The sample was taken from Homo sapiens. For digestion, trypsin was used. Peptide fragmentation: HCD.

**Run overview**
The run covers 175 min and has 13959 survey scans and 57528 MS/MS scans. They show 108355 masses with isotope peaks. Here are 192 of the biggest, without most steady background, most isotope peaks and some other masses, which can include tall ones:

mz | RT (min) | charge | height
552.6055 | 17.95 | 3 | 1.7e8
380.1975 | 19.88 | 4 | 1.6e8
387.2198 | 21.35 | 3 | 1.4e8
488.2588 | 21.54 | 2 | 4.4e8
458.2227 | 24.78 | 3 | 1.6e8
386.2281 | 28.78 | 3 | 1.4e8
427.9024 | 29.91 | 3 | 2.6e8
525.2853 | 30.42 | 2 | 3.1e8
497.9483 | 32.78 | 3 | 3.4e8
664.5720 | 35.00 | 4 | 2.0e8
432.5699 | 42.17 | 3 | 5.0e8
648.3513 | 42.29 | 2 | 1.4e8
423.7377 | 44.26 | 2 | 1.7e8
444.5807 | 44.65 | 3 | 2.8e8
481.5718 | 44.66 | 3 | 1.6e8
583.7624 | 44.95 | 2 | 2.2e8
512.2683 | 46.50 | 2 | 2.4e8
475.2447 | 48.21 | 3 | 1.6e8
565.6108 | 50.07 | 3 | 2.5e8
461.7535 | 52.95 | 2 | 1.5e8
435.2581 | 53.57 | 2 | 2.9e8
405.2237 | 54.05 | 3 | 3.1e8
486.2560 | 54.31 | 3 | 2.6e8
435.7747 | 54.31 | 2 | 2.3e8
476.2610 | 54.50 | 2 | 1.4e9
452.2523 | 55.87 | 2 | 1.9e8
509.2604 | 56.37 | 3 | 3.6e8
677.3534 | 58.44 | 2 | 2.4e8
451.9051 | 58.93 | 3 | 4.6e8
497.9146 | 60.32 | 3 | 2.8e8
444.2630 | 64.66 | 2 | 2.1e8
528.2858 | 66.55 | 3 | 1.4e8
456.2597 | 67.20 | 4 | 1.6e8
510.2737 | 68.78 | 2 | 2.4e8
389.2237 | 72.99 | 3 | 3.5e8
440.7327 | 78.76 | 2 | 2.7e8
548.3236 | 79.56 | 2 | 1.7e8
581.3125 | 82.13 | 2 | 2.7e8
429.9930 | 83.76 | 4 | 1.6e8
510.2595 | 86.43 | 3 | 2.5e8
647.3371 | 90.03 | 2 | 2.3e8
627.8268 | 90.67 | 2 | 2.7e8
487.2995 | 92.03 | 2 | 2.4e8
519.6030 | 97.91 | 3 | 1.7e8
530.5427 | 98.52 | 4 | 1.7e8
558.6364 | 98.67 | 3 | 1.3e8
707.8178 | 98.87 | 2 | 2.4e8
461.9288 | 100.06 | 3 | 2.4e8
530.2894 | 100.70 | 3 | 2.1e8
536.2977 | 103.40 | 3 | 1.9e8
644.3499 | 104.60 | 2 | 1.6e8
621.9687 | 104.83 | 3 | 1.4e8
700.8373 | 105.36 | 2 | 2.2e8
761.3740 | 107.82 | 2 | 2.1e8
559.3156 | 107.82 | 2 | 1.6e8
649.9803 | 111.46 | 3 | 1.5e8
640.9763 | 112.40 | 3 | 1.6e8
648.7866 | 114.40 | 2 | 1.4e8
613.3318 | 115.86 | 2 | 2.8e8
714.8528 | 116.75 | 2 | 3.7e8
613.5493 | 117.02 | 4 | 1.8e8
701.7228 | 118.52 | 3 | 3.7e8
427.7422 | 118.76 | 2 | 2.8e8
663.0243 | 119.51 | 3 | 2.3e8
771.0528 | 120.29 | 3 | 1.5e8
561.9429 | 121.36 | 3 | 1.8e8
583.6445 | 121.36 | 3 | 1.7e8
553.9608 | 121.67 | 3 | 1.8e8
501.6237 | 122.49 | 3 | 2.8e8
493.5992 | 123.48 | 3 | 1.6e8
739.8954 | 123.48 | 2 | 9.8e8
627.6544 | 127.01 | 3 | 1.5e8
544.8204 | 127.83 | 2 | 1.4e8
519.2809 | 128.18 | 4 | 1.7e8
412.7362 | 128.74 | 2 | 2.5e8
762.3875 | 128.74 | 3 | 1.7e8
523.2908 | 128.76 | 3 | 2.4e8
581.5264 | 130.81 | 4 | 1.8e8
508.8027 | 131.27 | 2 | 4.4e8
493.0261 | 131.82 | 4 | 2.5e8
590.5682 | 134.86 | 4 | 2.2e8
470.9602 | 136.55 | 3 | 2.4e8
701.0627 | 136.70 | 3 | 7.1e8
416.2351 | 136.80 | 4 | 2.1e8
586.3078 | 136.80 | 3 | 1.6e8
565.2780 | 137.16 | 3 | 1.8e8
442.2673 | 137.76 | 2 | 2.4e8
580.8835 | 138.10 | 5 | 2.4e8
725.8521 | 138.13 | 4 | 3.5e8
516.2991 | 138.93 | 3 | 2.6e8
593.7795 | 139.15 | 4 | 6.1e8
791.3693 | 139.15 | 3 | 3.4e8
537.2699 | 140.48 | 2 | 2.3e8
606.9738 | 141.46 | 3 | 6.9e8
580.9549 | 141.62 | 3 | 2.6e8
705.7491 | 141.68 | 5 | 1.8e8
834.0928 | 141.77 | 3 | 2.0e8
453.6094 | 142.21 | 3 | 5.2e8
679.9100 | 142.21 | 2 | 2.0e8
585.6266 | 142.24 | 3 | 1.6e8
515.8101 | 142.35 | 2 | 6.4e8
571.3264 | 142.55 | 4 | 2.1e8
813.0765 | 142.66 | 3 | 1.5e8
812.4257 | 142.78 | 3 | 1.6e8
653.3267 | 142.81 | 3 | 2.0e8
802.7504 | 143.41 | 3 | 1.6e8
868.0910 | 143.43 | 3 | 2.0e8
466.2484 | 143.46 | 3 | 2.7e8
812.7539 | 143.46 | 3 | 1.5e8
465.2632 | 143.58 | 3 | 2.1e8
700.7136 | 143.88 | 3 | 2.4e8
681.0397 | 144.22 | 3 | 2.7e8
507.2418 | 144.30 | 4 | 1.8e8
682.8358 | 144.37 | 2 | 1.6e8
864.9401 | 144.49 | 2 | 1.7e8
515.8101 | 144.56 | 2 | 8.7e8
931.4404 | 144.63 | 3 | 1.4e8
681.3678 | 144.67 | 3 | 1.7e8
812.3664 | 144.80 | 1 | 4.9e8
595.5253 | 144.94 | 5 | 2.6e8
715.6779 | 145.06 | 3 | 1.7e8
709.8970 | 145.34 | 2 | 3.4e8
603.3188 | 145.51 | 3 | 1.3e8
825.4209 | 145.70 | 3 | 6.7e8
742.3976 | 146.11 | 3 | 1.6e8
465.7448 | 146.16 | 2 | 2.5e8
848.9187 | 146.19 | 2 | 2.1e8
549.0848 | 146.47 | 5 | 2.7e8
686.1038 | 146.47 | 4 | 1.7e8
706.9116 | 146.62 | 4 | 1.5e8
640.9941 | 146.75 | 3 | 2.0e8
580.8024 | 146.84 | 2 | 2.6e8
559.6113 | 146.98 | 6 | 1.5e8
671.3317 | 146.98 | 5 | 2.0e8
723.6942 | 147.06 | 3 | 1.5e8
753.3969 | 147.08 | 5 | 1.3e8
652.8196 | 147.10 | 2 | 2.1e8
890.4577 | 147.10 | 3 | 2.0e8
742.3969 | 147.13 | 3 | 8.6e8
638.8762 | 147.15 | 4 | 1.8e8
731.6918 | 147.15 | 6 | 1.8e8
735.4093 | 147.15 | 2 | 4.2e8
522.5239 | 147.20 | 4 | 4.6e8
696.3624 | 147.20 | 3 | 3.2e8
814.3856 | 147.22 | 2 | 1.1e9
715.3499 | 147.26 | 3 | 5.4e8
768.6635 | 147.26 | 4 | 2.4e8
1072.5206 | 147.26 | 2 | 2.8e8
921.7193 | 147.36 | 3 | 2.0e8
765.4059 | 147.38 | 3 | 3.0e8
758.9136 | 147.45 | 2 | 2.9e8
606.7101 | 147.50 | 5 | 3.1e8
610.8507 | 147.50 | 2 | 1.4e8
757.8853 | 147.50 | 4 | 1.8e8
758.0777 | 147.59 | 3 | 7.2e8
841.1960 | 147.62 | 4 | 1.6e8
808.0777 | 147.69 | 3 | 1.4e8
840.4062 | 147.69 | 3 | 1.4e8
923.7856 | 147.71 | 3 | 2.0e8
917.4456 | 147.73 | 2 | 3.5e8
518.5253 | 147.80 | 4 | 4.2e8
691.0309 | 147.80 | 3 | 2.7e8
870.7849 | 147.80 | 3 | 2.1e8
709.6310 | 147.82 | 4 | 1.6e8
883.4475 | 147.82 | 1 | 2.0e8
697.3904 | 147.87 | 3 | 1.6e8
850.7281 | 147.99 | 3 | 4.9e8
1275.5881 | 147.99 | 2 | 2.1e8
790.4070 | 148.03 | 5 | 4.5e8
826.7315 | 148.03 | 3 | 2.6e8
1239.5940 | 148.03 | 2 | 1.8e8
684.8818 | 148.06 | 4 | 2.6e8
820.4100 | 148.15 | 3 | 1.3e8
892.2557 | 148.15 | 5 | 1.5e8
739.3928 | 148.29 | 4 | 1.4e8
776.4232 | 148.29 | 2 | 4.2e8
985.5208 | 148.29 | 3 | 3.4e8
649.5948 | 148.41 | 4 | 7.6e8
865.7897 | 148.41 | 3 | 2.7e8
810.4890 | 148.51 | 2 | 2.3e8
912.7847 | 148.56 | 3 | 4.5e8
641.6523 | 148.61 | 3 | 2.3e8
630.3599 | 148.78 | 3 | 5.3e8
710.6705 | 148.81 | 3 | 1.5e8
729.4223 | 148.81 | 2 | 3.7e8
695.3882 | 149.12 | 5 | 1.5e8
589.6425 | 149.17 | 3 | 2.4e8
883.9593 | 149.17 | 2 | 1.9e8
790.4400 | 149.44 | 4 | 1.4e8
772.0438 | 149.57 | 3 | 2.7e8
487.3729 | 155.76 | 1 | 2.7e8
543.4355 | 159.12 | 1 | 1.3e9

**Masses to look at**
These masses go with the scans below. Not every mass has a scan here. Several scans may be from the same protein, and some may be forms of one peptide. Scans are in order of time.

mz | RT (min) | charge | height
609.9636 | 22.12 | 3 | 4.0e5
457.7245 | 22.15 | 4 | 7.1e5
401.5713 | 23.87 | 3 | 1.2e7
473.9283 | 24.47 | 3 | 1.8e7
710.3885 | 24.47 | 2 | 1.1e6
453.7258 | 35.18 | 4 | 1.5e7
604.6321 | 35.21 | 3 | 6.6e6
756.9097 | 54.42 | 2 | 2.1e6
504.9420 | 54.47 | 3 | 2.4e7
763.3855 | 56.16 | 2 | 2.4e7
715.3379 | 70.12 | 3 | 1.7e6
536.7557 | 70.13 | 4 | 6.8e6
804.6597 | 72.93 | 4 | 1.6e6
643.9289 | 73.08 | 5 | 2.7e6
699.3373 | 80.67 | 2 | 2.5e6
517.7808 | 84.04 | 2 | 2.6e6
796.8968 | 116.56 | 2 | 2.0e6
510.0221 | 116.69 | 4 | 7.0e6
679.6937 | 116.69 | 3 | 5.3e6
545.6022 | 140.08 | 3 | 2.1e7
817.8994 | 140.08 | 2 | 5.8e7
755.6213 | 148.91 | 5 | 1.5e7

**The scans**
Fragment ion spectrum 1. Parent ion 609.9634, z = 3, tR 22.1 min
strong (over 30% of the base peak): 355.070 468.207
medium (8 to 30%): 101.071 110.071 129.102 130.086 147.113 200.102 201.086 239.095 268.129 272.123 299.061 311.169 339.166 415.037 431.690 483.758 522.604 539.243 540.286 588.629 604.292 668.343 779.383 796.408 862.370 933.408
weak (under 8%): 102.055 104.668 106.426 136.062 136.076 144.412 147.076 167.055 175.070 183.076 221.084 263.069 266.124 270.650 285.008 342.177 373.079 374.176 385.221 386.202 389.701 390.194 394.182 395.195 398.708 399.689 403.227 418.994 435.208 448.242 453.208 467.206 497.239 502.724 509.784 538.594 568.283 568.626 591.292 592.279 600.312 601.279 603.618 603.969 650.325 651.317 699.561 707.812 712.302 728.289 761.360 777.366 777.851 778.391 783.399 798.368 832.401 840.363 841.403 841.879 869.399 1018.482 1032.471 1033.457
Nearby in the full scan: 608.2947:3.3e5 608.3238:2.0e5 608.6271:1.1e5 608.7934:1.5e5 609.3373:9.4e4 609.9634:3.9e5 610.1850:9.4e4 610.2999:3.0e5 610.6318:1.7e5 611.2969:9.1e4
Match: M[Oxidation]DTRVQDAVQQHQQK
Confidence in the match: 99%
Protein: ATPase family AAA domain-containing protein 3A (ATAD3A, Q9NVI7)
What each peak is: 101.071 (imm. Q); 110.071 (imm. H); 129.102 (y1-H2O); 130.086 (y1-NH3); 147.113 (y1); 263.069 (b2); 270.650 (y4(2+)); 374.176 (b6(2+)); 385.221 (y3-H2O); 386.202 (y3-NH3); 390.194 (y6-NH3(2+)); 394.182 (internal QQH); 398.708 (y6(2+)); 403.227 (y3); 431.690 (b7(2+)); 448.242 (y7(2+)); 467.206 (b8(2+)); 483.758 (y8(2+)); 540.286 (y4); 588.629 (precursor-CH4SO(3+)); 601.279 (b5-H2O); 603.969 (precursor-H2O(3+)); 604.292 (precursor-NH3(3+)); 651.317 (y5-NH3); 668.343 (y5); 777.366 (b13(2+)); 779.383 (y6-NH3); 783.399 (y13(2+)); 796.408 (y6); 798.368 (b7-CH4SO); 832.401 (y14-NH3(2+)); 841.403 (b14(2+)); 862.370 (b7); 933.408 (b8); 1032.471 (b9)

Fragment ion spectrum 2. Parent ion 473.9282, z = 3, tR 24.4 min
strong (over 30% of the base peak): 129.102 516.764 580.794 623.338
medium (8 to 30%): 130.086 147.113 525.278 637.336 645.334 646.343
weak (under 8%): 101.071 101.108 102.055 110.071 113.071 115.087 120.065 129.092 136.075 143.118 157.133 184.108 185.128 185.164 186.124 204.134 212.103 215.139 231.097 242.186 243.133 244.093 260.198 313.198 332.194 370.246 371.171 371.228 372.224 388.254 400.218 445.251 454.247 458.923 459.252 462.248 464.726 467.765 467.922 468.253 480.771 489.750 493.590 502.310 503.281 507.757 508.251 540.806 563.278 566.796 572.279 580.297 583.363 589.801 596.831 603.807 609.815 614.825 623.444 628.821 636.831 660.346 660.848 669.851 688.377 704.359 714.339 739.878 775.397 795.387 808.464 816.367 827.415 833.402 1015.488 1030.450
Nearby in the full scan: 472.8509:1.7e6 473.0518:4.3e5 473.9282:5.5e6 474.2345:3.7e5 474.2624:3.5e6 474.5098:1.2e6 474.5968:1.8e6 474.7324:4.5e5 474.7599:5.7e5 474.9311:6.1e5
Match: LARQRYEDQLK
Confidence in the match: 99%
Protein: ATPase family AAA domain-containing protein 3A (ATAD3A, Q9NVI7) (or a close relative)
What each peak is: 101.071 (imm. Q); 101.108 (imm. K); 102.055 (imm. E); 129.102 (y1-H2O); 130.086 (y1-NH3); 136.075 (imm. Y); 147.113 (y1); 157.133 (a2); 185.128 (b2); 242.186 (y2-H2O); 244.093 (internal DQ); 260.198 (y2); 313.198 (b5(2+)); 370.246 (y3-H2O); 371.228 (y3-NH3); 388.254 (y3); 459.252 (b7(2+)); 467.922 (precursor-H2O(3+)); 468.253 (precursor-NH3(3+)); 503.281 (y4); 507.757 (b8-H2O(2+)); 508.251 (b8-NH3(2+)); 516.764 (b8(2+)); 572.279 (b9-NH3(2+)); 580.794 (b9(2+)); 609.815 (y9-NH3(2+)); 628.821 (b10-NH3(2+)); 637.336 (b10(2+)); 645.334 (y10-NH3(2+)); 795.387 (y6); 1015.488 (b8-NH3)

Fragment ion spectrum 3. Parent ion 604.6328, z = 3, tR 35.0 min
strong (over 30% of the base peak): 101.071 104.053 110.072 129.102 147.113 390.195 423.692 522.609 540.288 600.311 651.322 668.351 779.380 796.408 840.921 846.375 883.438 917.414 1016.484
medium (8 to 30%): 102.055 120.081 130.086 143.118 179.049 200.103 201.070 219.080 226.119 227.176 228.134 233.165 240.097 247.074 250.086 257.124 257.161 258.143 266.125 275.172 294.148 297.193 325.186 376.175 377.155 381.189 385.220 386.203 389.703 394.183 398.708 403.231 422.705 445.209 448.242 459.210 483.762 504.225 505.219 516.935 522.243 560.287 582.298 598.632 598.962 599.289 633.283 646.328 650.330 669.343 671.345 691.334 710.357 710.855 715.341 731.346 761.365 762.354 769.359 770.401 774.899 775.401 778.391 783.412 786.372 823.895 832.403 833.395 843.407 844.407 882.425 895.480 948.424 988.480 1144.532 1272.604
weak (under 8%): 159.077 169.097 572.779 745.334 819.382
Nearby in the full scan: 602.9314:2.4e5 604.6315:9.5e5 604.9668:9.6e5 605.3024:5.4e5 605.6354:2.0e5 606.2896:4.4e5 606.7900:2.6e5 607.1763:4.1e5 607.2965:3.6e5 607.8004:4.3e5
Against scan 1, the neutral mass is about 15.99 Da lighter. Shared peaks include that scan's y3, y4, y5, y6, y6(2+), y7(2+), y8(2+) and y13(2+). Moved by the same mass, divided by the ion's charge: scan 1's b2 to 247.074, b7 to 846.375, b7(2+) to 423.692, b8 to 917.414, b8(2+) to 459.210.
Match: MDTRVQDAVQQHQQK
Confidence in the match: 99%
Protein: ATPase family AAA domain-containing protein 3A (ATAD3A, Q9NVI7)
What each peak is: 101.071 (imm. Q); 104.053 (imm. M); 110.072 (imm. H); 129.102 (y1-H2O); 130.086 (y1-NH3); 147.113 (y1); 219.080 (a2); 228.134 (internal VQ); 247.074 (b2); 257.124 (internal QQ); 257.161 (y2-H2O); 258.143 (y2-NH3); 266.125 (internal QH); 275.172 (y2); 385.220 (y3-H2O); 386.203 (y3-NH3); 390.195 (y6-NH3(2+)); 394.183 (internal QQH); 398.708 (y6(2+)); 403.231 (y3); 423.692 (b7(2+)); 448.242 (y7(2+)); 459.210 (b8(2+)); 483.762 (y8(2+)); 504.225 (b4); 522.243 (internal QQHQ); 522.609 (y13(3+)); 540.288 (y4); 572.779 (b10(2+)); 598.632 (precursor-H2O(3+)); 598.962 (precursor-NH3(3+)); 646.328 (y11-NH3(2+)); 651.322 (y5-NH3); 668.351 (y5); 731.346 (b6); 769.359 (b13(2+)); 774.899 (y13-NH3(2+)); 775.401 (y13-NH3(2+) isotope); 779.380 (y6-NH3); 783.412 (y13(2+)); 796.408 (y6); 832.403 (y14-NH3(2+)); 833.395 (b14(2+)); 840.921 (y14(2+)); 846.375 (b7); 895.480 (y7); 917.414 (b8); 1016.484 (b9); 1144.532 (b10); 1272.604 (b11)

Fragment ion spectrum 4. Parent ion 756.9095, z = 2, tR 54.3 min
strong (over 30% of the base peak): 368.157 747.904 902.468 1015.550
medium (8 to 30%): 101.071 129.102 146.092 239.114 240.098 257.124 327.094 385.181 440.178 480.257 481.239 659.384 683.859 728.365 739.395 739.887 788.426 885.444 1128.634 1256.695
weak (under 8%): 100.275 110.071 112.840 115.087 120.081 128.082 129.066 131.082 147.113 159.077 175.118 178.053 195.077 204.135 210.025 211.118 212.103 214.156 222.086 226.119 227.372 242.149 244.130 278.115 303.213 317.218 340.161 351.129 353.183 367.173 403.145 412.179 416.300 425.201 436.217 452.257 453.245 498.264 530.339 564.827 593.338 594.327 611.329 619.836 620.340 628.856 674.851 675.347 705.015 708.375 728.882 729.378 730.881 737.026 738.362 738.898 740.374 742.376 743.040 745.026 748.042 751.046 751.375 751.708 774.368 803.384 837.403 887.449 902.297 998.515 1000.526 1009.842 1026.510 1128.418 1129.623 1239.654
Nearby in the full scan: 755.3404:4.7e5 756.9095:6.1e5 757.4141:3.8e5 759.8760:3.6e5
Match: QQQLLNEENLRK
Confidence in the match: 99%
Protein: ATPase family AAA domain-containing protein 3A (ATAD3A, Q9NVI7) (or a close relative)
What each peak is: 101.071 (a1); 129.102 (y1-H2O); 147.113 (y1); 214.156 (internal QL-CO); 239.114 (b2-H2O); 240.098 (b2-NH3); 242.149 (internal QL); 257.124 (b2); 303.213 (y2); 367.173 (b3-H2O); 368.157 (b3-NH3); 385.181 (b3); 416.300 (y3); 480.257 (b4-H2O); 481.239 (b4-NH3); 498.264 (b4); 530.339 (y4); 564.827 (y9(2+)); 593.338 (b5-H2O); 594.327 (b5-NH3); 619.836 (y10-H2O(2+)); 620.340 (y10-NH3(2+)); 628.856 (y10(2+)); 659.384 (y5); 674.851 (b11-H2O(2+)); 675.347 (b11-NH3(2+)); 683.859 (b11(2+)); 708.375 (b6-NH3); 747.904 (precursor-H2O(2+)); 788.426 (y6); 837.403 (b7-NH3); 885.444 (y7-NH3); 902.468 (y7); 998.515 (y8-NH3); 1015.550 (y8); 1128.634 (y9); 1239.654 (y10-NH3); 1256.695 (y10)

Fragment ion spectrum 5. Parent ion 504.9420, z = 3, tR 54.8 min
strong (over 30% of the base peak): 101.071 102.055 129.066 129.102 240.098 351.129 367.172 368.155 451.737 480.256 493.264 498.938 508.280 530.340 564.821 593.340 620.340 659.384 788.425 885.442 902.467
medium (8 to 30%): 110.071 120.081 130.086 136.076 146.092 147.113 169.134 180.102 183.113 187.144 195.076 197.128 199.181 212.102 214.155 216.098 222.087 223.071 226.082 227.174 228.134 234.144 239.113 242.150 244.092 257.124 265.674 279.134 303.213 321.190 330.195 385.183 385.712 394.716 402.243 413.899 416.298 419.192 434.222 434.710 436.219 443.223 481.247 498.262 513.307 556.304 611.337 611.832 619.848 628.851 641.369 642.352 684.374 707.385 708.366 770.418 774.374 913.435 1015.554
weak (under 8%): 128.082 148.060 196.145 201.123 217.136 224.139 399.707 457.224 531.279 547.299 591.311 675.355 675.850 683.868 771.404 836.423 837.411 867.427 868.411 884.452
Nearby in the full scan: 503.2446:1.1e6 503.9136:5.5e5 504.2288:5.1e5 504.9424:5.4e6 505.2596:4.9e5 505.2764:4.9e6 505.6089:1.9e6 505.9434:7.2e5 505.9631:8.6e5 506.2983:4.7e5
The same neutral mass as scan 4, in a different charge state and at about the same time. Shared peaks include scan 4's y3, y4, y5, y6, y7, y8, y9(2+) and y10(2+).
Match: QQQLLNEENLRK
Confidence in the match: 99%
Protein: ATPase family AAA domain-containing protein 3A (ATAD3A, Q9NVI7) (or a close relative)
What each peak is: 101.071 (a1); 102.055 (imm. E); 129.102 (y1-H2O); 130.086 (y1-NH3); 147.113 (y1); 199.181 (internal LL-CO); 214.155 (internal QL-CO); 216.098 (internal NE-CO); 226.082 (internal NE-H2O); 227.174 (internal LL); 228.134 (internal LN); 239.113 (b2-H2O); 240.098 (b2-NH3); 242.150 (internal QL); 244.092 (internal NE); 257.124 (b2); 265.674 (y4(2+)); 303.213 (y2); 321.190 (y5-H2O(2+)); 330.195 (y5(2+)); 367.172 (b3-H2O); 368.155 (b3-NH3); 385.183 (b3); 385.712 (y6-H2O(2+)); 394.716 (y6(2+)); 416.298 (y3); 443.223 (y7-NH3(2+)); 451.737 (y7(2+)); 480.256 (b4-H2O); 498.262 (b4); 498.938 (precursor-H2O(3+)); 508.280 (y8(2+)); 530.340 (y4); 556.304 (y9-NH3(2+)); 564.821 (y9(2+)); 593.340 (b5-H2O); 619.848 (y10-H2O(2+)); 620.340 (y10-NH3(2+)); 628.851 (y10(2+)); 641.369 (y5-H2O); 642.352 (y5-NH3); 659.384 (y5); 707.385 (b6-H2O); 708.366 (b6-NH3); 770.418 (y6-H2O); 771.404 (y6-NH3); 788.425 (y6); 836.423 (b7-H2O); 837.411 (b7-NH3); 884.452 (y7-H2O); 885.442 (y7-NH3); 902.467 (y7); 1015.554 (y8)

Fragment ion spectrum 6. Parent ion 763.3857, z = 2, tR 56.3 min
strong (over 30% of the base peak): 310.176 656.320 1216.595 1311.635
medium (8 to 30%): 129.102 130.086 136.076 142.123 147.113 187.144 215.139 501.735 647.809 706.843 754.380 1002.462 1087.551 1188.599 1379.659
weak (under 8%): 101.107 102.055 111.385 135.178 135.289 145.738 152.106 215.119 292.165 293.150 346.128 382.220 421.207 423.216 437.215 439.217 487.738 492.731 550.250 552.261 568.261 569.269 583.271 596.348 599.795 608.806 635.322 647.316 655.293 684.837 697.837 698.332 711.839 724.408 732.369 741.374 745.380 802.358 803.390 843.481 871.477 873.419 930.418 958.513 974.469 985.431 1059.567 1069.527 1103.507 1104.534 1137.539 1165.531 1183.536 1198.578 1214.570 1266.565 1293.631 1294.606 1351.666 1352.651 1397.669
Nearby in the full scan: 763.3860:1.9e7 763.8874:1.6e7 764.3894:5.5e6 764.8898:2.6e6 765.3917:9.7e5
Match: ITPGARGAFSEEYK
Confidence in the match: 99%
Protein: 2',3'-cyclic-nucleotide 3'-phosphodiesterase (CNP, P09543)
What each peak is: 101.107 (imm. K); 102.055 (imm. E); 129.102 (y1-H2O); 130.086 (y1-NH3); 136.076 (imm. Y); 147.113 (y1); 187.144 (a2); 215.139 (b2); 292.165 (y2-H2O); 293.150 (y2-NH3); 310.176 (y2); 382.220 (internal PGAR); 421.207 (y3-H2O); 439.217 (y3); 550.250 (y4-H2O); 568.261 (y4); 596.348 (b6); 599.795 (b12-H2O(2+)); 608.806 (b12(2+)); 647.316 (y12-H2O(2+)); 647.809 (y12-NH3(2+)); 655.293 (y5); 656.320 (y12(2+)); 697.837 (y13-H2O(2+)); 698.332 (y13-NH3(2+)); 706.843 (y13(2+)); 724.408 (b8); 754.380 (precursor-H2O(2+)); 802.358 (y6); 843.481 (a9); 871.477 (b9); 930.418 (y8); 958.513 (b10); 1087.551 (b11); 1188.599 (a12); 1198.578 (b12-H2O); 1214.570 (y11); 1216.595 (b12); 1293.631 (y12-H2O); 1294.606 (y12-NH3); 1311.635 (y12); 1351.666 (a13); 1379.659 (b13)

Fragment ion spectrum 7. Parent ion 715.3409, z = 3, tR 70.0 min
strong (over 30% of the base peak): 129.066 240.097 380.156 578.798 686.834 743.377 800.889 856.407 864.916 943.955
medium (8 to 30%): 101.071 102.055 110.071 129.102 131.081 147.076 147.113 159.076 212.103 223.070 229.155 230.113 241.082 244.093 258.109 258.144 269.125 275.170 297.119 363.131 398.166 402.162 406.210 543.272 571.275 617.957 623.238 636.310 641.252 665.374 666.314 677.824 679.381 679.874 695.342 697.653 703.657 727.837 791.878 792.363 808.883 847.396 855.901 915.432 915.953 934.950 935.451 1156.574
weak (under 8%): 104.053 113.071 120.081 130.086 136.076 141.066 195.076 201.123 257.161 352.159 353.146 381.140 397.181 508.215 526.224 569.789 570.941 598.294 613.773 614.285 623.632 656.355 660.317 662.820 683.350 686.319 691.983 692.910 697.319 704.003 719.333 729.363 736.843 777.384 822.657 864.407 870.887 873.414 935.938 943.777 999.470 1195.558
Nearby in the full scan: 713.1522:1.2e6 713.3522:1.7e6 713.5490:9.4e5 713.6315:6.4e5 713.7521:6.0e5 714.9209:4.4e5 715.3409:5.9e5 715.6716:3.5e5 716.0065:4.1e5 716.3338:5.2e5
Match: EQGTQDITDASERGLHMQK
Confidence in the match: 99%
Protein: Neurocan core protein (NCAN, O14594)
What each peak is: 101.071 (imm. Q); 102.055 (a1); 104.053 (imm. M); 110.071 (imm. H); 129.102 (y1-H2O); 130.086 (y1-NH3); 131.081 (internal GT-CO); 141.066 (internal GT-H2O); 147.113 (y1); 159.076 (internal GT); 230.113 (a2); 240.097 (b2-H2O); 241.082 (b2-NH3); 244.093 (internal QD); 257.161 (y2-H2O); 258.109 (b2); 258.144 (y2-NH3); 275.170 (y2); 297.119 (b3-H2O); 398.166 (b4-H2O); 402.162 (internal GTQD); 406.210 (y3); 526.224 (b5-H2O); 543.272 (y4); 569.789 (y10-H2O(2+)); 578.798 (y10(2+)); 636.310 (y11(2+)); 641.252 (b6-H2O); 656.355 (y5); 677.824 (y12-H2O(2+)); 686.834 (y12(2+)); 743.377 (y13(2+)); 791.878 (y14-H2O(2+)); 792.363 (b15-H2O(2+)); 800.889 (y14(2+)); 856.407 (y15-NH3(2+)); 864.916 (y15(2+)); 915.432 (y16(2+)); 934.950 (y17-H2O(2+)); 935.451 (y17-NH3(2+)); 943.955 (y17(2+)); 1156.574 (y10)

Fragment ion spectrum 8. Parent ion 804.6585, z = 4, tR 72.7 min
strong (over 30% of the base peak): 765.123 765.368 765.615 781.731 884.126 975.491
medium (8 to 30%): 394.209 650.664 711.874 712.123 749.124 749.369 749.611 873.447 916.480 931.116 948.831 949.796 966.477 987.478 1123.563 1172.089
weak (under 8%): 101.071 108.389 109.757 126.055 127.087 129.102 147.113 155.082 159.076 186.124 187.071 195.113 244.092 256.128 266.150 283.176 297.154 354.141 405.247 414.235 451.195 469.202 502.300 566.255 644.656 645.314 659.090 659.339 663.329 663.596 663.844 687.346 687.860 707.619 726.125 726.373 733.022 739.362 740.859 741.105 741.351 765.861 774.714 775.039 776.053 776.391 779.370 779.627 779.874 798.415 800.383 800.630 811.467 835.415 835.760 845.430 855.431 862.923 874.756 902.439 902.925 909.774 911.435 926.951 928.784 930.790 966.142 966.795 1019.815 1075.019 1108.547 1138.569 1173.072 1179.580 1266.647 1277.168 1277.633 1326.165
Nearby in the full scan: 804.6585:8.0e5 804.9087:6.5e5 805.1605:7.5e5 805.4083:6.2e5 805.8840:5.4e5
Match: GEGAGPPPPLPPAQPGAEGGGDRGLGDRPAPKDK
Confidence in the match: 90%
Protein: ATPase family AAA domain-containing protein 3A (ATAD3A, Q9NVI7) (or a close relative)
What each peak is: 101.071 (imm. Q); 129.102 (y1-H2O); 147.113 (y1); 159.076 (a2); 187.071 (b2); 244.092 (b3); 266.150 (internal PPA); 297.154 (internal PAQ); 354.141 (b5-H2O); 394.209 (internal PPAQ); 405.247 (internal PPPL); 451.195 (b6-H2O); 469.202 (b6); 502.300 (internal PPPPL); 566.255 (b7); 650.664 (y20(3+)); 749.369 (y23(3+)); 781.731 (y24(3+)); 798.415 (y16(2+)); 811.467 (y7); 855.431 (b10-H2O); 873.447 (b10); 884.126 (y27(3+)); 916.480 (y28(3+)); 948.831 (y29(3+)); 966.477 (y20-H2O(2+)); 975.491 (y20(2+)); 1108.547 (b25-NH3(2+)); 1123.563 (y23(2+)); 1172.089 (y24(2+)); 1266.647 (b14); 1277.168 (y26(2+))

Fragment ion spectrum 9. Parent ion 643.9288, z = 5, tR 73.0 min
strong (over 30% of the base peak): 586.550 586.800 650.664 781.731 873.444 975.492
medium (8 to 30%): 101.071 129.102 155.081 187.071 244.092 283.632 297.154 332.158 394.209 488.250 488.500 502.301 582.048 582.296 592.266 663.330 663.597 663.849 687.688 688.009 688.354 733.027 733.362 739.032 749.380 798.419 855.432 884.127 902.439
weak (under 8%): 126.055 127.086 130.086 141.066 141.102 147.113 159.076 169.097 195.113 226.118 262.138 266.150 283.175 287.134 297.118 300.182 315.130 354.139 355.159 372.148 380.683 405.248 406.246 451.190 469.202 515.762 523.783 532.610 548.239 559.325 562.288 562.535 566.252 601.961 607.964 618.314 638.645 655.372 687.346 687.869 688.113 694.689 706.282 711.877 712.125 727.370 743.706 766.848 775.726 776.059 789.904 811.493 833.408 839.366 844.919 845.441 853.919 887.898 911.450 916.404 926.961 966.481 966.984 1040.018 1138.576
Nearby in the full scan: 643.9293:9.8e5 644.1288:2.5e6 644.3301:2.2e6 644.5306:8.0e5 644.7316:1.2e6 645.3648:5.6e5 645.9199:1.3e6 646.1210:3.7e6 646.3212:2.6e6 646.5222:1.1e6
The same neutral mass as scan 8, at another charge and at about the same time. Recurring here: scan 8's b10, y1, y16(2+), y20(2+), y20(3+), y23(3+), y24(3+) and y27(3+).
Match: GEGAGPPPPLPPAQPGAEGGGDRGLGDRPAPKDK
Confidence in the match: 90%
Protein: ATPase family AAA domain-containing protein 3A (ATAD3A, Q9NVI7) (or a close relative)
What each peak is: 101.071 (imm. Q); 129.102 (y1-H2O); 130.086 (y1-NH3); 147.113 (y1); 159.076 (a2); 187.071 (b2); 226.118 (internal AGP); 244.092 (b3); 262.138 (y2); 266.150 (internal PPA); 287.134 (a4); 297.118 (b4-H2O); 297.154 (internal PAQ); 315.130 (b4); 354.139 (b5-H2O); 355.159 (internal PGAE); 372.148 (b5); 394.209 (internal PPAQ); 405.248 (internal PPPL); 406.246 (y7(2+)); 451.190 (b6-H2O); 469.202 (b6); 502.301 (internal PPPPL); 532.610 (y16(3+)); 548.239 (b7-H2O); 566.252 (b7); 618.314 (y19(3+)); 650.664 (y20(3+)); 655.372 (y6); 749.380 (y23(3+)); 781.731 (y24(3+)); 789.904 (y16-NH3(2+)); 798.419 (y16(2+)); 811.493 (y7); 853.919 (y17-H2O(2+)); 855.432 (b10-H2O); 873.444 (b10); 884.127 (y27(3+)); 926.961 (y19(2+)); 966.481 (y20-H2O(2+)); 966.984 (y20-NH3(2+)); 975.492 (y20(2+)); 1138.576 (b13)

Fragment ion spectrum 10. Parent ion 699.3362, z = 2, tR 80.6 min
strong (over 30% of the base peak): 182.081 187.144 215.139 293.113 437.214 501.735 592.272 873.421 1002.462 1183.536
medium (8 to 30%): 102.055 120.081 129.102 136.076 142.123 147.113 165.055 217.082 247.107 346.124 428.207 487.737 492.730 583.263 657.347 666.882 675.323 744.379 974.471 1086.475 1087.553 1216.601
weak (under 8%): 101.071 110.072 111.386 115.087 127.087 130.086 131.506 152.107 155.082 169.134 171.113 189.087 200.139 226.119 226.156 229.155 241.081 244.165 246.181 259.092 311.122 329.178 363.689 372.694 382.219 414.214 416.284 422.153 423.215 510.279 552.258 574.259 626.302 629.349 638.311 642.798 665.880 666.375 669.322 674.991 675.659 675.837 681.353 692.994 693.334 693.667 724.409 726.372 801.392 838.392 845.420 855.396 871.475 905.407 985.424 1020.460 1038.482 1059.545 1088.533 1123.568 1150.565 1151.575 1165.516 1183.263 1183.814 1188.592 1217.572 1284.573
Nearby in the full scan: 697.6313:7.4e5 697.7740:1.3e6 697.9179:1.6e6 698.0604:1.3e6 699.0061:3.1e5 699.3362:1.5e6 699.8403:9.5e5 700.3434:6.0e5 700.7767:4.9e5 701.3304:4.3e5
Against scan 6, this peptide measures about 128.10 Da lighter. The peaks in common include scan 6's b2, b8, b9, b11 and b12. Moved by the same mass, divided by the ion's charge: scan 6's y2 to 182.081 (y1 here), y3 to 311.122 (y2 here), y11 to 1086.475 (y10 here), y12 to 1183.536 (y11 here), y12(2+) to 592.272 (y11(2+) here).
Match: ITPGARGAFSEEY
Confidence in the match: 99%
Protein: 2',3'-cyclic-nucleotide 3'-phosphodiesterase (CNP, P09543)
What each peak is: 102.055 (imm. E); 120.081 (imm. F); 127.087 (internal PG-CO); 136.076 (imm. Y); 155.082 (internal PG); 182.081 (y1); 187.144 (a2); 189.087 (internal SE-CO); 215.139 (b2); 217.082 (internal SE); 226.119 (internal PGA); 241.081 (internal EE-H2O); 259.092 (internal EE); 293.113 (y2-H2O); 311.122 (y2); 346.124 (internal SEE); 382.219 (internal PGAR); 422.153 (y3-H2O); 510.279 (internal PGARGA); 583.263 (y11-H2O(2+)); 592.272 (y11(2+)); 642.798 (y12(2+)); 724.409 (b8); 871.475 (b9); 1086.475 (y10); 1087.553 (b11); 1165.516 (y11-H2O); 1183.536 (y11); 1188.592 (a12); 1216.601 (b12); 1284.573 (y12)

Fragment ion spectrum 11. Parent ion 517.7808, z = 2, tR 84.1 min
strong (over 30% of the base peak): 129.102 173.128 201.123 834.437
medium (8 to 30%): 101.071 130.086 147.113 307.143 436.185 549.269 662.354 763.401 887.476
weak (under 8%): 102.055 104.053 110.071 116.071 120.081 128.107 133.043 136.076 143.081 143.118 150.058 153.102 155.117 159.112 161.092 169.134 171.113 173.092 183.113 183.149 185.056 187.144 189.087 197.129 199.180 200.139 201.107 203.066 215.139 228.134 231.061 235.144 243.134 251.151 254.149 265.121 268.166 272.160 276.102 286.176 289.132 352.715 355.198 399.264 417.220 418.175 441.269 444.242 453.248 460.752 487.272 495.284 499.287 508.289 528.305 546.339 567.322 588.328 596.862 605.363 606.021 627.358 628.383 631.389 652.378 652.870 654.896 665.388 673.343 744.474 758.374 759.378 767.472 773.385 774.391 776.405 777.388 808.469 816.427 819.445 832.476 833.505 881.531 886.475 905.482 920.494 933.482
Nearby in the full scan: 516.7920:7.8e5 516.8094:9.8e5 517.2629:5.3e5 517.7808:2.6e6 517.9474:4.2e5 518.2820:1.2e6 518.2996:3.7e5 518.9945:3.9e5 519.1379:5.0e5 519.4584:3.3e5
Match: TVATLLEC[Carbamidomethyl]K
Confidence in the match: 99%
Protein: 2',3'-cyclic-nucleotide 3'-phosphodiesterase (CNP, P09543)
What each peak is: 102.055 (imm. E); 129.102 (y1-H2O); 130.086 (y1-NH3); 133.043 (imm. C(cam)); 143.118 (internal VA-CO); 147.113 (y1); 171.113 (internal VA); 173.092 (internal AT); 173.128 (a2); 183.113 (b2-H2O); 187.144 (internal TL-CO); 197.129 (internal TL-H2O); 201.123 (b2); 215.139 (internal TL); 243.134 (internal LE); 254.149 (b3-H2O); 268.166 (internal ATL-H2O); 272.160 (b3); 286.176 (internal ATL); 289.132 (y2-H2O); 307.143 (y2); 355.198 (b4-H2O); 418.175 (y3-H2O); 436.185 (y3); 549.269 (y4); 662.354 (y5); 763.401 (y6); 816.427 (y7-H2O); 834.437 (y7)

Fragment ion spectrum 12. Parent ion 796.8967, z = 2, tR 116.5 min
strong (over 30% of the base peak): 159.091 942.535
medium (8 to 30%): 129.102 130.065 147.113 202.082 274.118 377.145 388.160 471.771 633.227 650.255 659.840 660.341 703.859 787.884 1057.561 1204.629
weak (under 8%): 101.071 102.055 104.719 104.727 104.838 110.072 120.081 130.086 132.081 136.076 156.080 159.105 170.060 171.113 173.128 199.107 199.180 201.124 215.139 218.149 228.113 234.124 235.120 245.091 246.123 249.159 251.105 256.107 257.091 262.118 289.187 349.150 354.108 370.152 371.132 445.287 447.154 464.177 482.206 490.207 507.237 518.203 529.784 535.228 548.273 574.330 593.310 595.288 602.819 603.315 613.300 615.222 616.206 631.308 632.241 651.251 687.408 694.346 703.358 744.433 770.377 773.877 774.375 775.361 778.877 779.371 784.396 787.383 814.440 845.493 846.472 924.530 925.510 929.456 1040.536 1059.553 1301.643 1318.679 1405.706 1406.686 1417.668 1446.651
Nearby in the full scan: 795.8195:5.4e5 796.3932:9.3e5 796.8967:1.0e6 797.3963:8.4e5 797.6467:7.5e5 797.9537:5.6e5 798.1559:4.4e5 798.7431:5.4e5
Match: WSNFDPTGLERAAK as its M+1 isotope
Confidence in the match: 99%
Protein: ATPase family AAA domain-containing protein 3A (ATAD3A, Q9NVI7) (or a close relative)
What each peak is: 102.055 (imm. E); 120.081 (imm. F); 129.102 (y1-H2O); 130.086 (y1-NH3); 147.113 (y1); 159.091 (imm. W); 171.113 (internal GL); 199.107 (internal PT); 201.124 (y2-NH3); 202.082 (internal SN); 218.149 (y2); 234.124 (internal NF-CO); 246.123 (a2); 256.107 (b2-H2O); 262.118 (internal NF); 274.118 (b2); 289.187 (y3); 349.150 (internal SNF); 370.152 (b3-H2O); 371.132 (b3-NH3); 377.145 (internal NFD); 388.160 (b3); 445.287 (y4); 464.177 (internal SNFD); 471.771 (y9(2+)); 507.237 (a4); 518.203 (b4-NH3); 535.228 (b4); 574.330 (y5); 602.819 (y11(2+)); 603.315 (y11(2+) isotope); 632.241 (b5-H2O); 633.227 (b5-NH3); 650.255 (b5); 659.840 (y12(2+)); 660.341 (y12(2+) isotope); 687.408 (y6); 694.346 (y13-H2O(2+)); 703.358 (y13(2+)); 703.859 (y13(2+) isotope); 744.433 (y7); 787.383 (precursor-H2O(2+)); 787.884 (precursor-NH3(2+)); 924.530 (y9-H2O); 925.510 (y9-NH3); 942.535 (y9); 1040.536 (y10-NH3); 1057.561 (y10); 1204.629 (y11); 1301.643 (y12-NH3); 1318.679 (y12); 1405.706 (y13)

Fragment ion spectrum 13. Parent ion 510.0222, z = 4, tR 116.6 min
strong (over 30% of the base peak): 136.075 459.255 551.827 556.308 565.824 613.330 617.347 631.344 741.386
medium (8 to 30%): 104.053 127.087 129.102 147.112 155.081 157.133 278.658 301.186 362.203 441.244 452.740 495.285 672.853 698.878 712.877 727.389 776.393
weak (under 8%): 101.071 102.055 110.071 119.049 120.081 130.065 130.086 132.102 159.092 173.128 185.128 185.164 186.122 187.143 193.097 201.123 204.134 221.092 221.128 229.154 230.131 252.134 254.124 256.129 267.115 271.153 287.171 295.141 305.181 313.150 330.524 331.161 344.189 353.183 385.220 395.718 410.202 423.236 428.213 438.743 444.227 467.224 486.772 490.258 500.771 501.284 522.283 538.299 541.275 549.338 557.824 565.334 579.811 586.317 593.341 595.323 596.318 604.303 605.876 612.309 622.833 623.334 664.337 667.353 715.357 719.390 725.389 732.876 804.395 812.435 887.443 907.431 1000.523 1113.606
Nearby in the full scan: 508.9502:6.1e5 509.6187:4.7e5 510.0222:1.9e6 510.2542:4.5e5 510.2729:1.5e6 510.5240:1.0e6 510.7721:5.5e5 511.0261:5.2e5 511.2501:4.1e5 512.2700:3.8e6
Match: NRSLYRNILMYGPPGTGK
Confidence in the match: 99%
Protein: ATPase family AAA domain-containing protein 3A (ATAD3A, Q9NVI7)
What each peak is: 104.053 (imm. M); 127.087 (internal GP-CO); 129.102 (y1-H2O); 130.086 (y1-NH3); 136.075 (imm. Y); 147.112 (y1); 155.081 (internal GP); 173.128 (internal SL-CO); 186.122 (y2-H2O); 193.097 (internal YG-CO); 201.123 (internal SL); 204.134 (y2); 221.092 (internal YG); 221.128 (y5-H2O(2+)); 230.131 (y5(2+)); 252.134 (internal GPP); 254.124 (b2-NH3); 256.129 (internal PGT); 271.153 (b2); 278.658 (y6(2+)); 287.171 (y3-H2O); 305.181 (y3); 313.150 (internal PGTG); 344.189 (y4-H2O); 353.183 (internal PPGT); 362.203 (y4); 395.718 (b6(2+)); 410.202 (internal PPGTG); 441.244 (y5-H2O); 444.227 (b7-NH3(2+)); 452.740 (b7(2+)); 459.255 (y5); 500.771 (b8-NH3(2+)); 538.299 (y6-H2O); 556.308 (y6); 565.824 (b9(2+)); 595.323 (y7-H2O); 613.330 (y7); 622.833 (b10-NH3(2+)); 623.334 (b10-NH3(2+) isotope); 631.344 (b10(2+)); 712.877 (b11(2+)); 732.876 (b12-NH3(2+)); 741.386 (b12(2+)); 776.393 (y8); 887.443 (b7-NH3); 907.431 (y9); 1000.523 (b8-NH3); 1113.606 (b9-NH3)

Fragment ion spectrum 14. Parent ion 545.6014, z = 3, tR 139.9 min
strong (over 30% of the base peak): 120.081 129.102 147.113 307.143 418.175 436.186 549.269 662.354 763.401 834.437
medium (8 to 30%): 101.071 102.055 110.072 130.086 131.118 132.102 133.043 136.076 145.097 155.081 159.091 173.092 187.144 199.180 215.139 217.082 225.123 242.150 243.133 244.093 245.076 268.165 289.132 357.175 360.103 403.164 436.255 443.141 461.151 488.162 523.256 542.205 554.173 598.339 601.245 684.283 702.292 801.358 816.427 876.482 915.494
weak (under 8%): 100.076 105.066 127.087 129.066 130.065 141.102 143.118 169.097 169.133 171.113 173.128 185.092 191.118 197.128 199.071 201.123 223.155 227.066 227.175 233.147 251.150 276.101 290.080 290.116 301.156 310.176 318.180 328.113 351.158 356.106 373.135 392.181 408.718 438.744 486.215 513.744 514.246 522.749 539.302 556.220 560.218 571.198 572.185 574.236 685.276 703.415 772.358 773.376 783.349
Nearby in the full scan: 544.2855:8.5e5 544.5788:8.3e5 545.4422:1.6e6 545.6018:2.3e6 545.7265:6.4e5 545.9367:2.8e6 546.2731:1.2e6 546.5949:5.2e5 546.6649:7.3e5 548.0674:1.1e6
Compared with scan 11, this peptide measures about 600.24 Da heavier. Shared peaks include scan 11's y1, y2, y3, y4, y5, y6 and y7. Moved by the same mass: that scan's b2 to 801.358 (b7 here).
Match: LQDEDTVATLLEC[Carbamidomethyl]K
Confidence in the match: 99%
Protein: 2',3'-cyclic-nucleotide 3'-phosphodiesterase (CNP, P09543)
What each peak is: 101.071 (imm. Q); 102.055 (imm. E); 129.102 (y1-H2O); 130.086 (y1-NH3); 133.043 (imm. C(cam)); 143.118 (internal VA-CO); 145.097 (internal AT-CO); 147.113 (y1); 155.081 (internal AT-H2O); 171.113 (internal VA); 173.092 (internal AT); 173.128 (internal TV-CO); 187.144 (internal TL-CO); 197.128 (internal TL-H2O); 199.071 (internal DT-H2O); 199.180 (internal LL-CO); 201.123 (internal TV); 215.139 (internal TL); 217.082 (internal DT); 225.123 (b2-NH3); 227.066 (internal DE-H2O); 227.175 (internal LL); 242.150 (b2); 243.133 (internal LE); 244.093 (internal QD); 245.076 (internal DE); 289.132 (y2-H2O); 290.080 (internal EC[Carbamidomethyl]); 290.116 (y2-NH3); 307.143 (y2); 357.175 (b3); 360.103 (internal DED); 373.135 (internal QDE); 403.164 (internal LEC[Carbamidomethyl]); 408.718 (y7-H2O(2+)); 418.175 (y3-H2O); 436.186 (y3); 461.151 (internal DEDT); 486.215 (b4); 488.162 (internal QDED); 549.269 (y4); 601.245 (b5); 662.354 (y5); 684.283 (b6-H2O); 702.292 (b6); 763.401 (y6); 783.349 (b7-H2O); 801.358 (b7); 816.427 (y7-H2O); 834.437 (y7); 915.494 (y8-H2O)

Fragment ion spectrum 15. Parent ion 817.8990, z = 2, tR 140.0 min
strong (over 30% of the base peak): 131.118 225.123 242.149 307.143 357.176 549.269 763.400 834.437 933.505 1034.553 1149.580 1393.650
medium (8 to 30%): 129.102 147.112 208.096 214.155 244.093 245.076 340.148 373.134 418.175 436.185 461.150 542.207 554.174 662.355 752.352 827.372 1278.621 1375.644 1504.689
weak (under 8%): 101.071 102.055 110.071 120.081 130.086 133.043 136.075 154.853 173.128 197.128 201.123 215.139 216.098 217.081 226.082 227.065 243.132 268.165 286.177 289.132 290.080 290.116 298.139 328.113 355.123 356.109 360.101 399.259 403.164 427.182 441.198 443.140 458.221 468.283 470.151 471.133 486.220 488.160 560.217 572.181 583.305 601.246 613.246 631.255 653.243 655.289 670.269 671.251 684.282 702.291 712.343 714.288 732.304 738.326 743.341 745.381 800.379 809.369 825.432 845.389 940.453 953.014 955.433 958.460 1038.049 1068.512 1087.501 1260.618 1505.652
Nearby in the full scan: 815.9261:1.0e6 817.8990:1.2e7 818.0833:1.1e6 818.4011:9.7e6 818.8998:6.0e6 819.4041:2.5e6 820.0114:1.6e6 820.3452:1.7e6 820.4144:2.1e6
Same neutral mass as scan 14, at another charge and at about the same time. The peaks in common include that scan's b6, y1, y2, y3, y4, y5, y6 and y7.
Match: LQDEDTVATLLEC[Carbamidomethyl]K
Confidence in the match: 99%
Protein: 2',3'-cyclic-nucleotide 3'-phosphodiesterase (CNP, P09543)
What each peak is: 101.071 (imm. Q); 102.055 (imm. E); 129.102 (y1-H2O); 130.086 (y1-NH3); 133.043 (imm. C(cam)); 147.112 (y1); 173.128 (internal TV-CO); 197.128 (internal TL-H2O); 201.123 (internal TV); 214.155 (a2); 215.139 (internal TL); 216.098 (internal QD-CO); 217.081 (internal DT); 225.123 (b2-NH3); 227.065 (internal DE-H2O); 242.149 (b2); 243.132 (internal LE); 244.093 (internal QD); 245.076 (internal DE); 268.165 (internal ATL-H2O); 286.177 (internal ATL); 289.132 (y2-H2O); 290.080 (internal EC[Carbamidomethyl]); 290.116 (y2-NH3); 307.143 (y2); 340.148 (b3-NH3); 355.123 (internal QDE-H2O); 357.176 (b3); 360.101 (internal DED); 373.134 (internal QDE); 399.259 (internal ATLL); 403.164 (internal LEC[Carbamidomethyl]); 418.175 (y3-H2O); 436.185 (y3); 458.221 (a4); 461.150 (internal DEDT); 486.220 (b4); 488.160 (internal QDED); 549.269 (y4); 601.246 (b5); 662.355 (y5); 684.282 (b6-H2O); 702.291 (b6); 752.352 (y13-H2O(2+)); 763.400 (y6); 834.437 (y7); 933.505 (y8); 955.433 (b9-H2O); 1034.553 (y9); 1068.512 (b10-H2O); 1149.580 (y10); 1260.618 (y11-H2O); 1278.621 (y11); 1375.644 (y12-H2O); 1393.650 (y12); 1504.689 (y13-NH3)

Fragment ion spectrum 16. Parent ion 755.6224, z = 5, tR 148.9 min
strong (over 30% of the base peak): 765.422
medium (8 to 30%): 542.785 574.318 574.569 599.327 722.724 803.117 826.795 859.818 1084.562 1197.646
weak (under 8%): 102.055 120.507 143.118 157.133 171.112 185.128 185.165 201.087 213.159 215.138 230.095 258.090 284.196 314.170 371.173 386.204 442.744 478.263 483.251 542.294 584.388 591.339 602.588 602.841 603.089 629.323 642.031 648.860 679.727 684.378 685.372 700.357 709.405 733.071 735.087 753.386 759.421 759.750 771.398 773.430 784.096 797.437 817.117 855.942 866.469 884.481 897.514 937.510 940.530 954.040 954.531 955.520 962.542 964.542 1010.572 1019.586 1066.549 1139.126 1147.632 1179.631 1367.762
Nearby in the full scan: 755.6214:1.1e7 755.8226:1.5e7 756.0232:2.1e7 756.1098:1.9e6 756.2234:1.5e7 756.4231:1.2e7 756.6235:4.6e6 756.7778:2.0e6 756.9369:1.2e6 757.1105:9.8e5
Match: LGSGSVQAALAELVALPC[Carbamidomethyl]LFTLQPRPSAARDAPRIK
Confidence in the match: 90%
Protein: Neurocan core protein (NCAN, O14594)
What each peak is: 102.055 (imm. E); 143.118 (a2); 157.133 (internal AL-CO); 171.112 (b2); 185.128 (internal AL); 185.165 (internal LV-CO); 201.087 (internal AE); 213.159 (internal LV); 215.138 (internal TL); 230.095 (internal PC[Carbamidomethyl]-CO); 258.090 (internal PC[Carbamidomethyl]); 284.196 (internal LVA); 314.170 (internal LAE); 371.173 (internal LPC[Carbamidomethyl]); 386.204 (internal SVQA); 483.251 (b6-H2O); 584.388 (y5); 591.339 (y11(2+)); 629.323 (b7); 642.031 (y17(3+)); 679.727 (y18(3+)); 700.357 (b8); 709.405 (y13-NH3(2+)); 733.071 (y19(3+)); 753.386 (b9-H2O); 765.422 (y20(3+)); 771.398 (b9); 773.430 (y14-NH3(2+)); 803.117 (y21(3+)); 826.795 (y22(3+)); 859.818 (y23(3+)); 866.469 (b10-H2O); 884.481 (b10); 897.514 (y24(3+)); 937.510 (b11-H2O); 940.530 (y25(3+)); 954.040 (y17-NH3(2+)); 955.520 (b11); 962.542 (y17(2+)); 1010.572 (y18-NH3(2+)); 1066.549 (b12-H2O); 1084.562 (b12); 1139.126 (y20-NH3(2+)); 1147.632 (y20(2+)); 1179.631 (b13-H2O); 1197.646 (b13); 1367.762 (b15)

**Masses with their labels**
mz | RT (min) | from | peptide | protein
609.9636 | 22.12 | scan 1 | M[Oxidation]DTRVQDAVQQHQQK | ATAD3A
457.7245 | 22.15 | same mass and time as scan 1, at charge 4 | M[Oxidation]DTRVQDAVQQHQQK | ATAD3A
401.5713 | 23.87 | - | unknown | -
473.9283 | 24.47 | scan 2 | LARQRYEDQLK | ATAD3A (or a close relative)
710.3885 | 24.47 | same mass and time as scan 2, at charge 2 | LARQRYEDQLK | ATAD3A (or a close relative)
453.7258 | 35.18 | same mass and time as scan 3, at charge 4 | MDTRVQDAVQQHQQK | ATAD3A
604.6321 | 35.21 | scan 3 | MDTRVQDAVQQHQQK | ATAD3A
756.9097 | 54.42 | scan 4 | QQQLLNEENLRK | ATAD3A (or a close relative)
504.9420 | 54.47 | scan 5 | QQQLLNEENLRK | ATAD3A (or a close relative)
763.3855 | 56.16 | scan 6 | ITPGARGAFSEEYK | CNP
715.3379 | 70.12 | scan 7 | EQGTQDITDASERGLHMQK | NCAN
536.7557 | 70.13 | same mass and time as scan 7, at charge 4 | EQGTQDITDASERGLHMQK | NCAN
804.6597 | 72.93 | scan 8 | GEGAGPPPPLPPAQPGAEGGGDRGLGDRPAPKDK | ATAD3A (or a close relative)
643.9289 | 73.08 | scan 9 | GEGAGPPPPLPPAQPGAEGGGDRGLGDRPAPKDK | ATAD3A (or a close relative)
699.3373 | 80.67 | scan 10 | ITPGARGAFSEEY | CNP
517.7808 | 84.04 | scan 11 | TVATLLEC[Carbamidomethyl]K | CNP
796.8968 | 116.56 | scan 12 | WSNFDPTGLERAAK as its M+1 isotope | ATAD3A (or a close relative)
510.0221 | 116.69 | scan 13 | NRSLYRNILMYGPPGTGK | ATAD3A
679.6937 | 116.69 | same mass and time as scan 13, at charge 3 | NRSLYRNILMYGPPGTGK | ATAD3A
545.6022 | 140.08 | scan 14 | LQDEDTVATLLEC[Carbamidomethyl]K | CNP
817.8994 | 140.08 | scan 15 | LQDEDTVATLLEC[Carbamidomethyl]K | CNP
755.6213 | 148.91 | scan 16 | LGSGSVQAALAELVALPC[Carbamidomethyl]LFTLQPRPSAARDAPRIK | NCAN

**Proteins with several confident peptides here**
- Scans 1, 2, 3, 4, 5, 8, 9, 12 and 13: 6 peptides of ATPase family AAA domain-containing protein 3A (ATAD3A, Q9NVI7). These scans cover residues 13-60, 136-158, 341-358 and 554-568 of its 586 residues. 4 of the peptides could also come from a close relative.
- Scans 6, 10, 11, 14 and 15: 4 peptides of 2',3'-cyclic-nucleotide 3'-phosphodiesterase (CNP, P09543). These scans cover residues 37-50 and 88-101 of its 421 residues.
- Scans 7 and 16: 2 peptides of Neurocan core protein (NCAN, O14594). These scans cover residues 23-77 of its 1321 residues.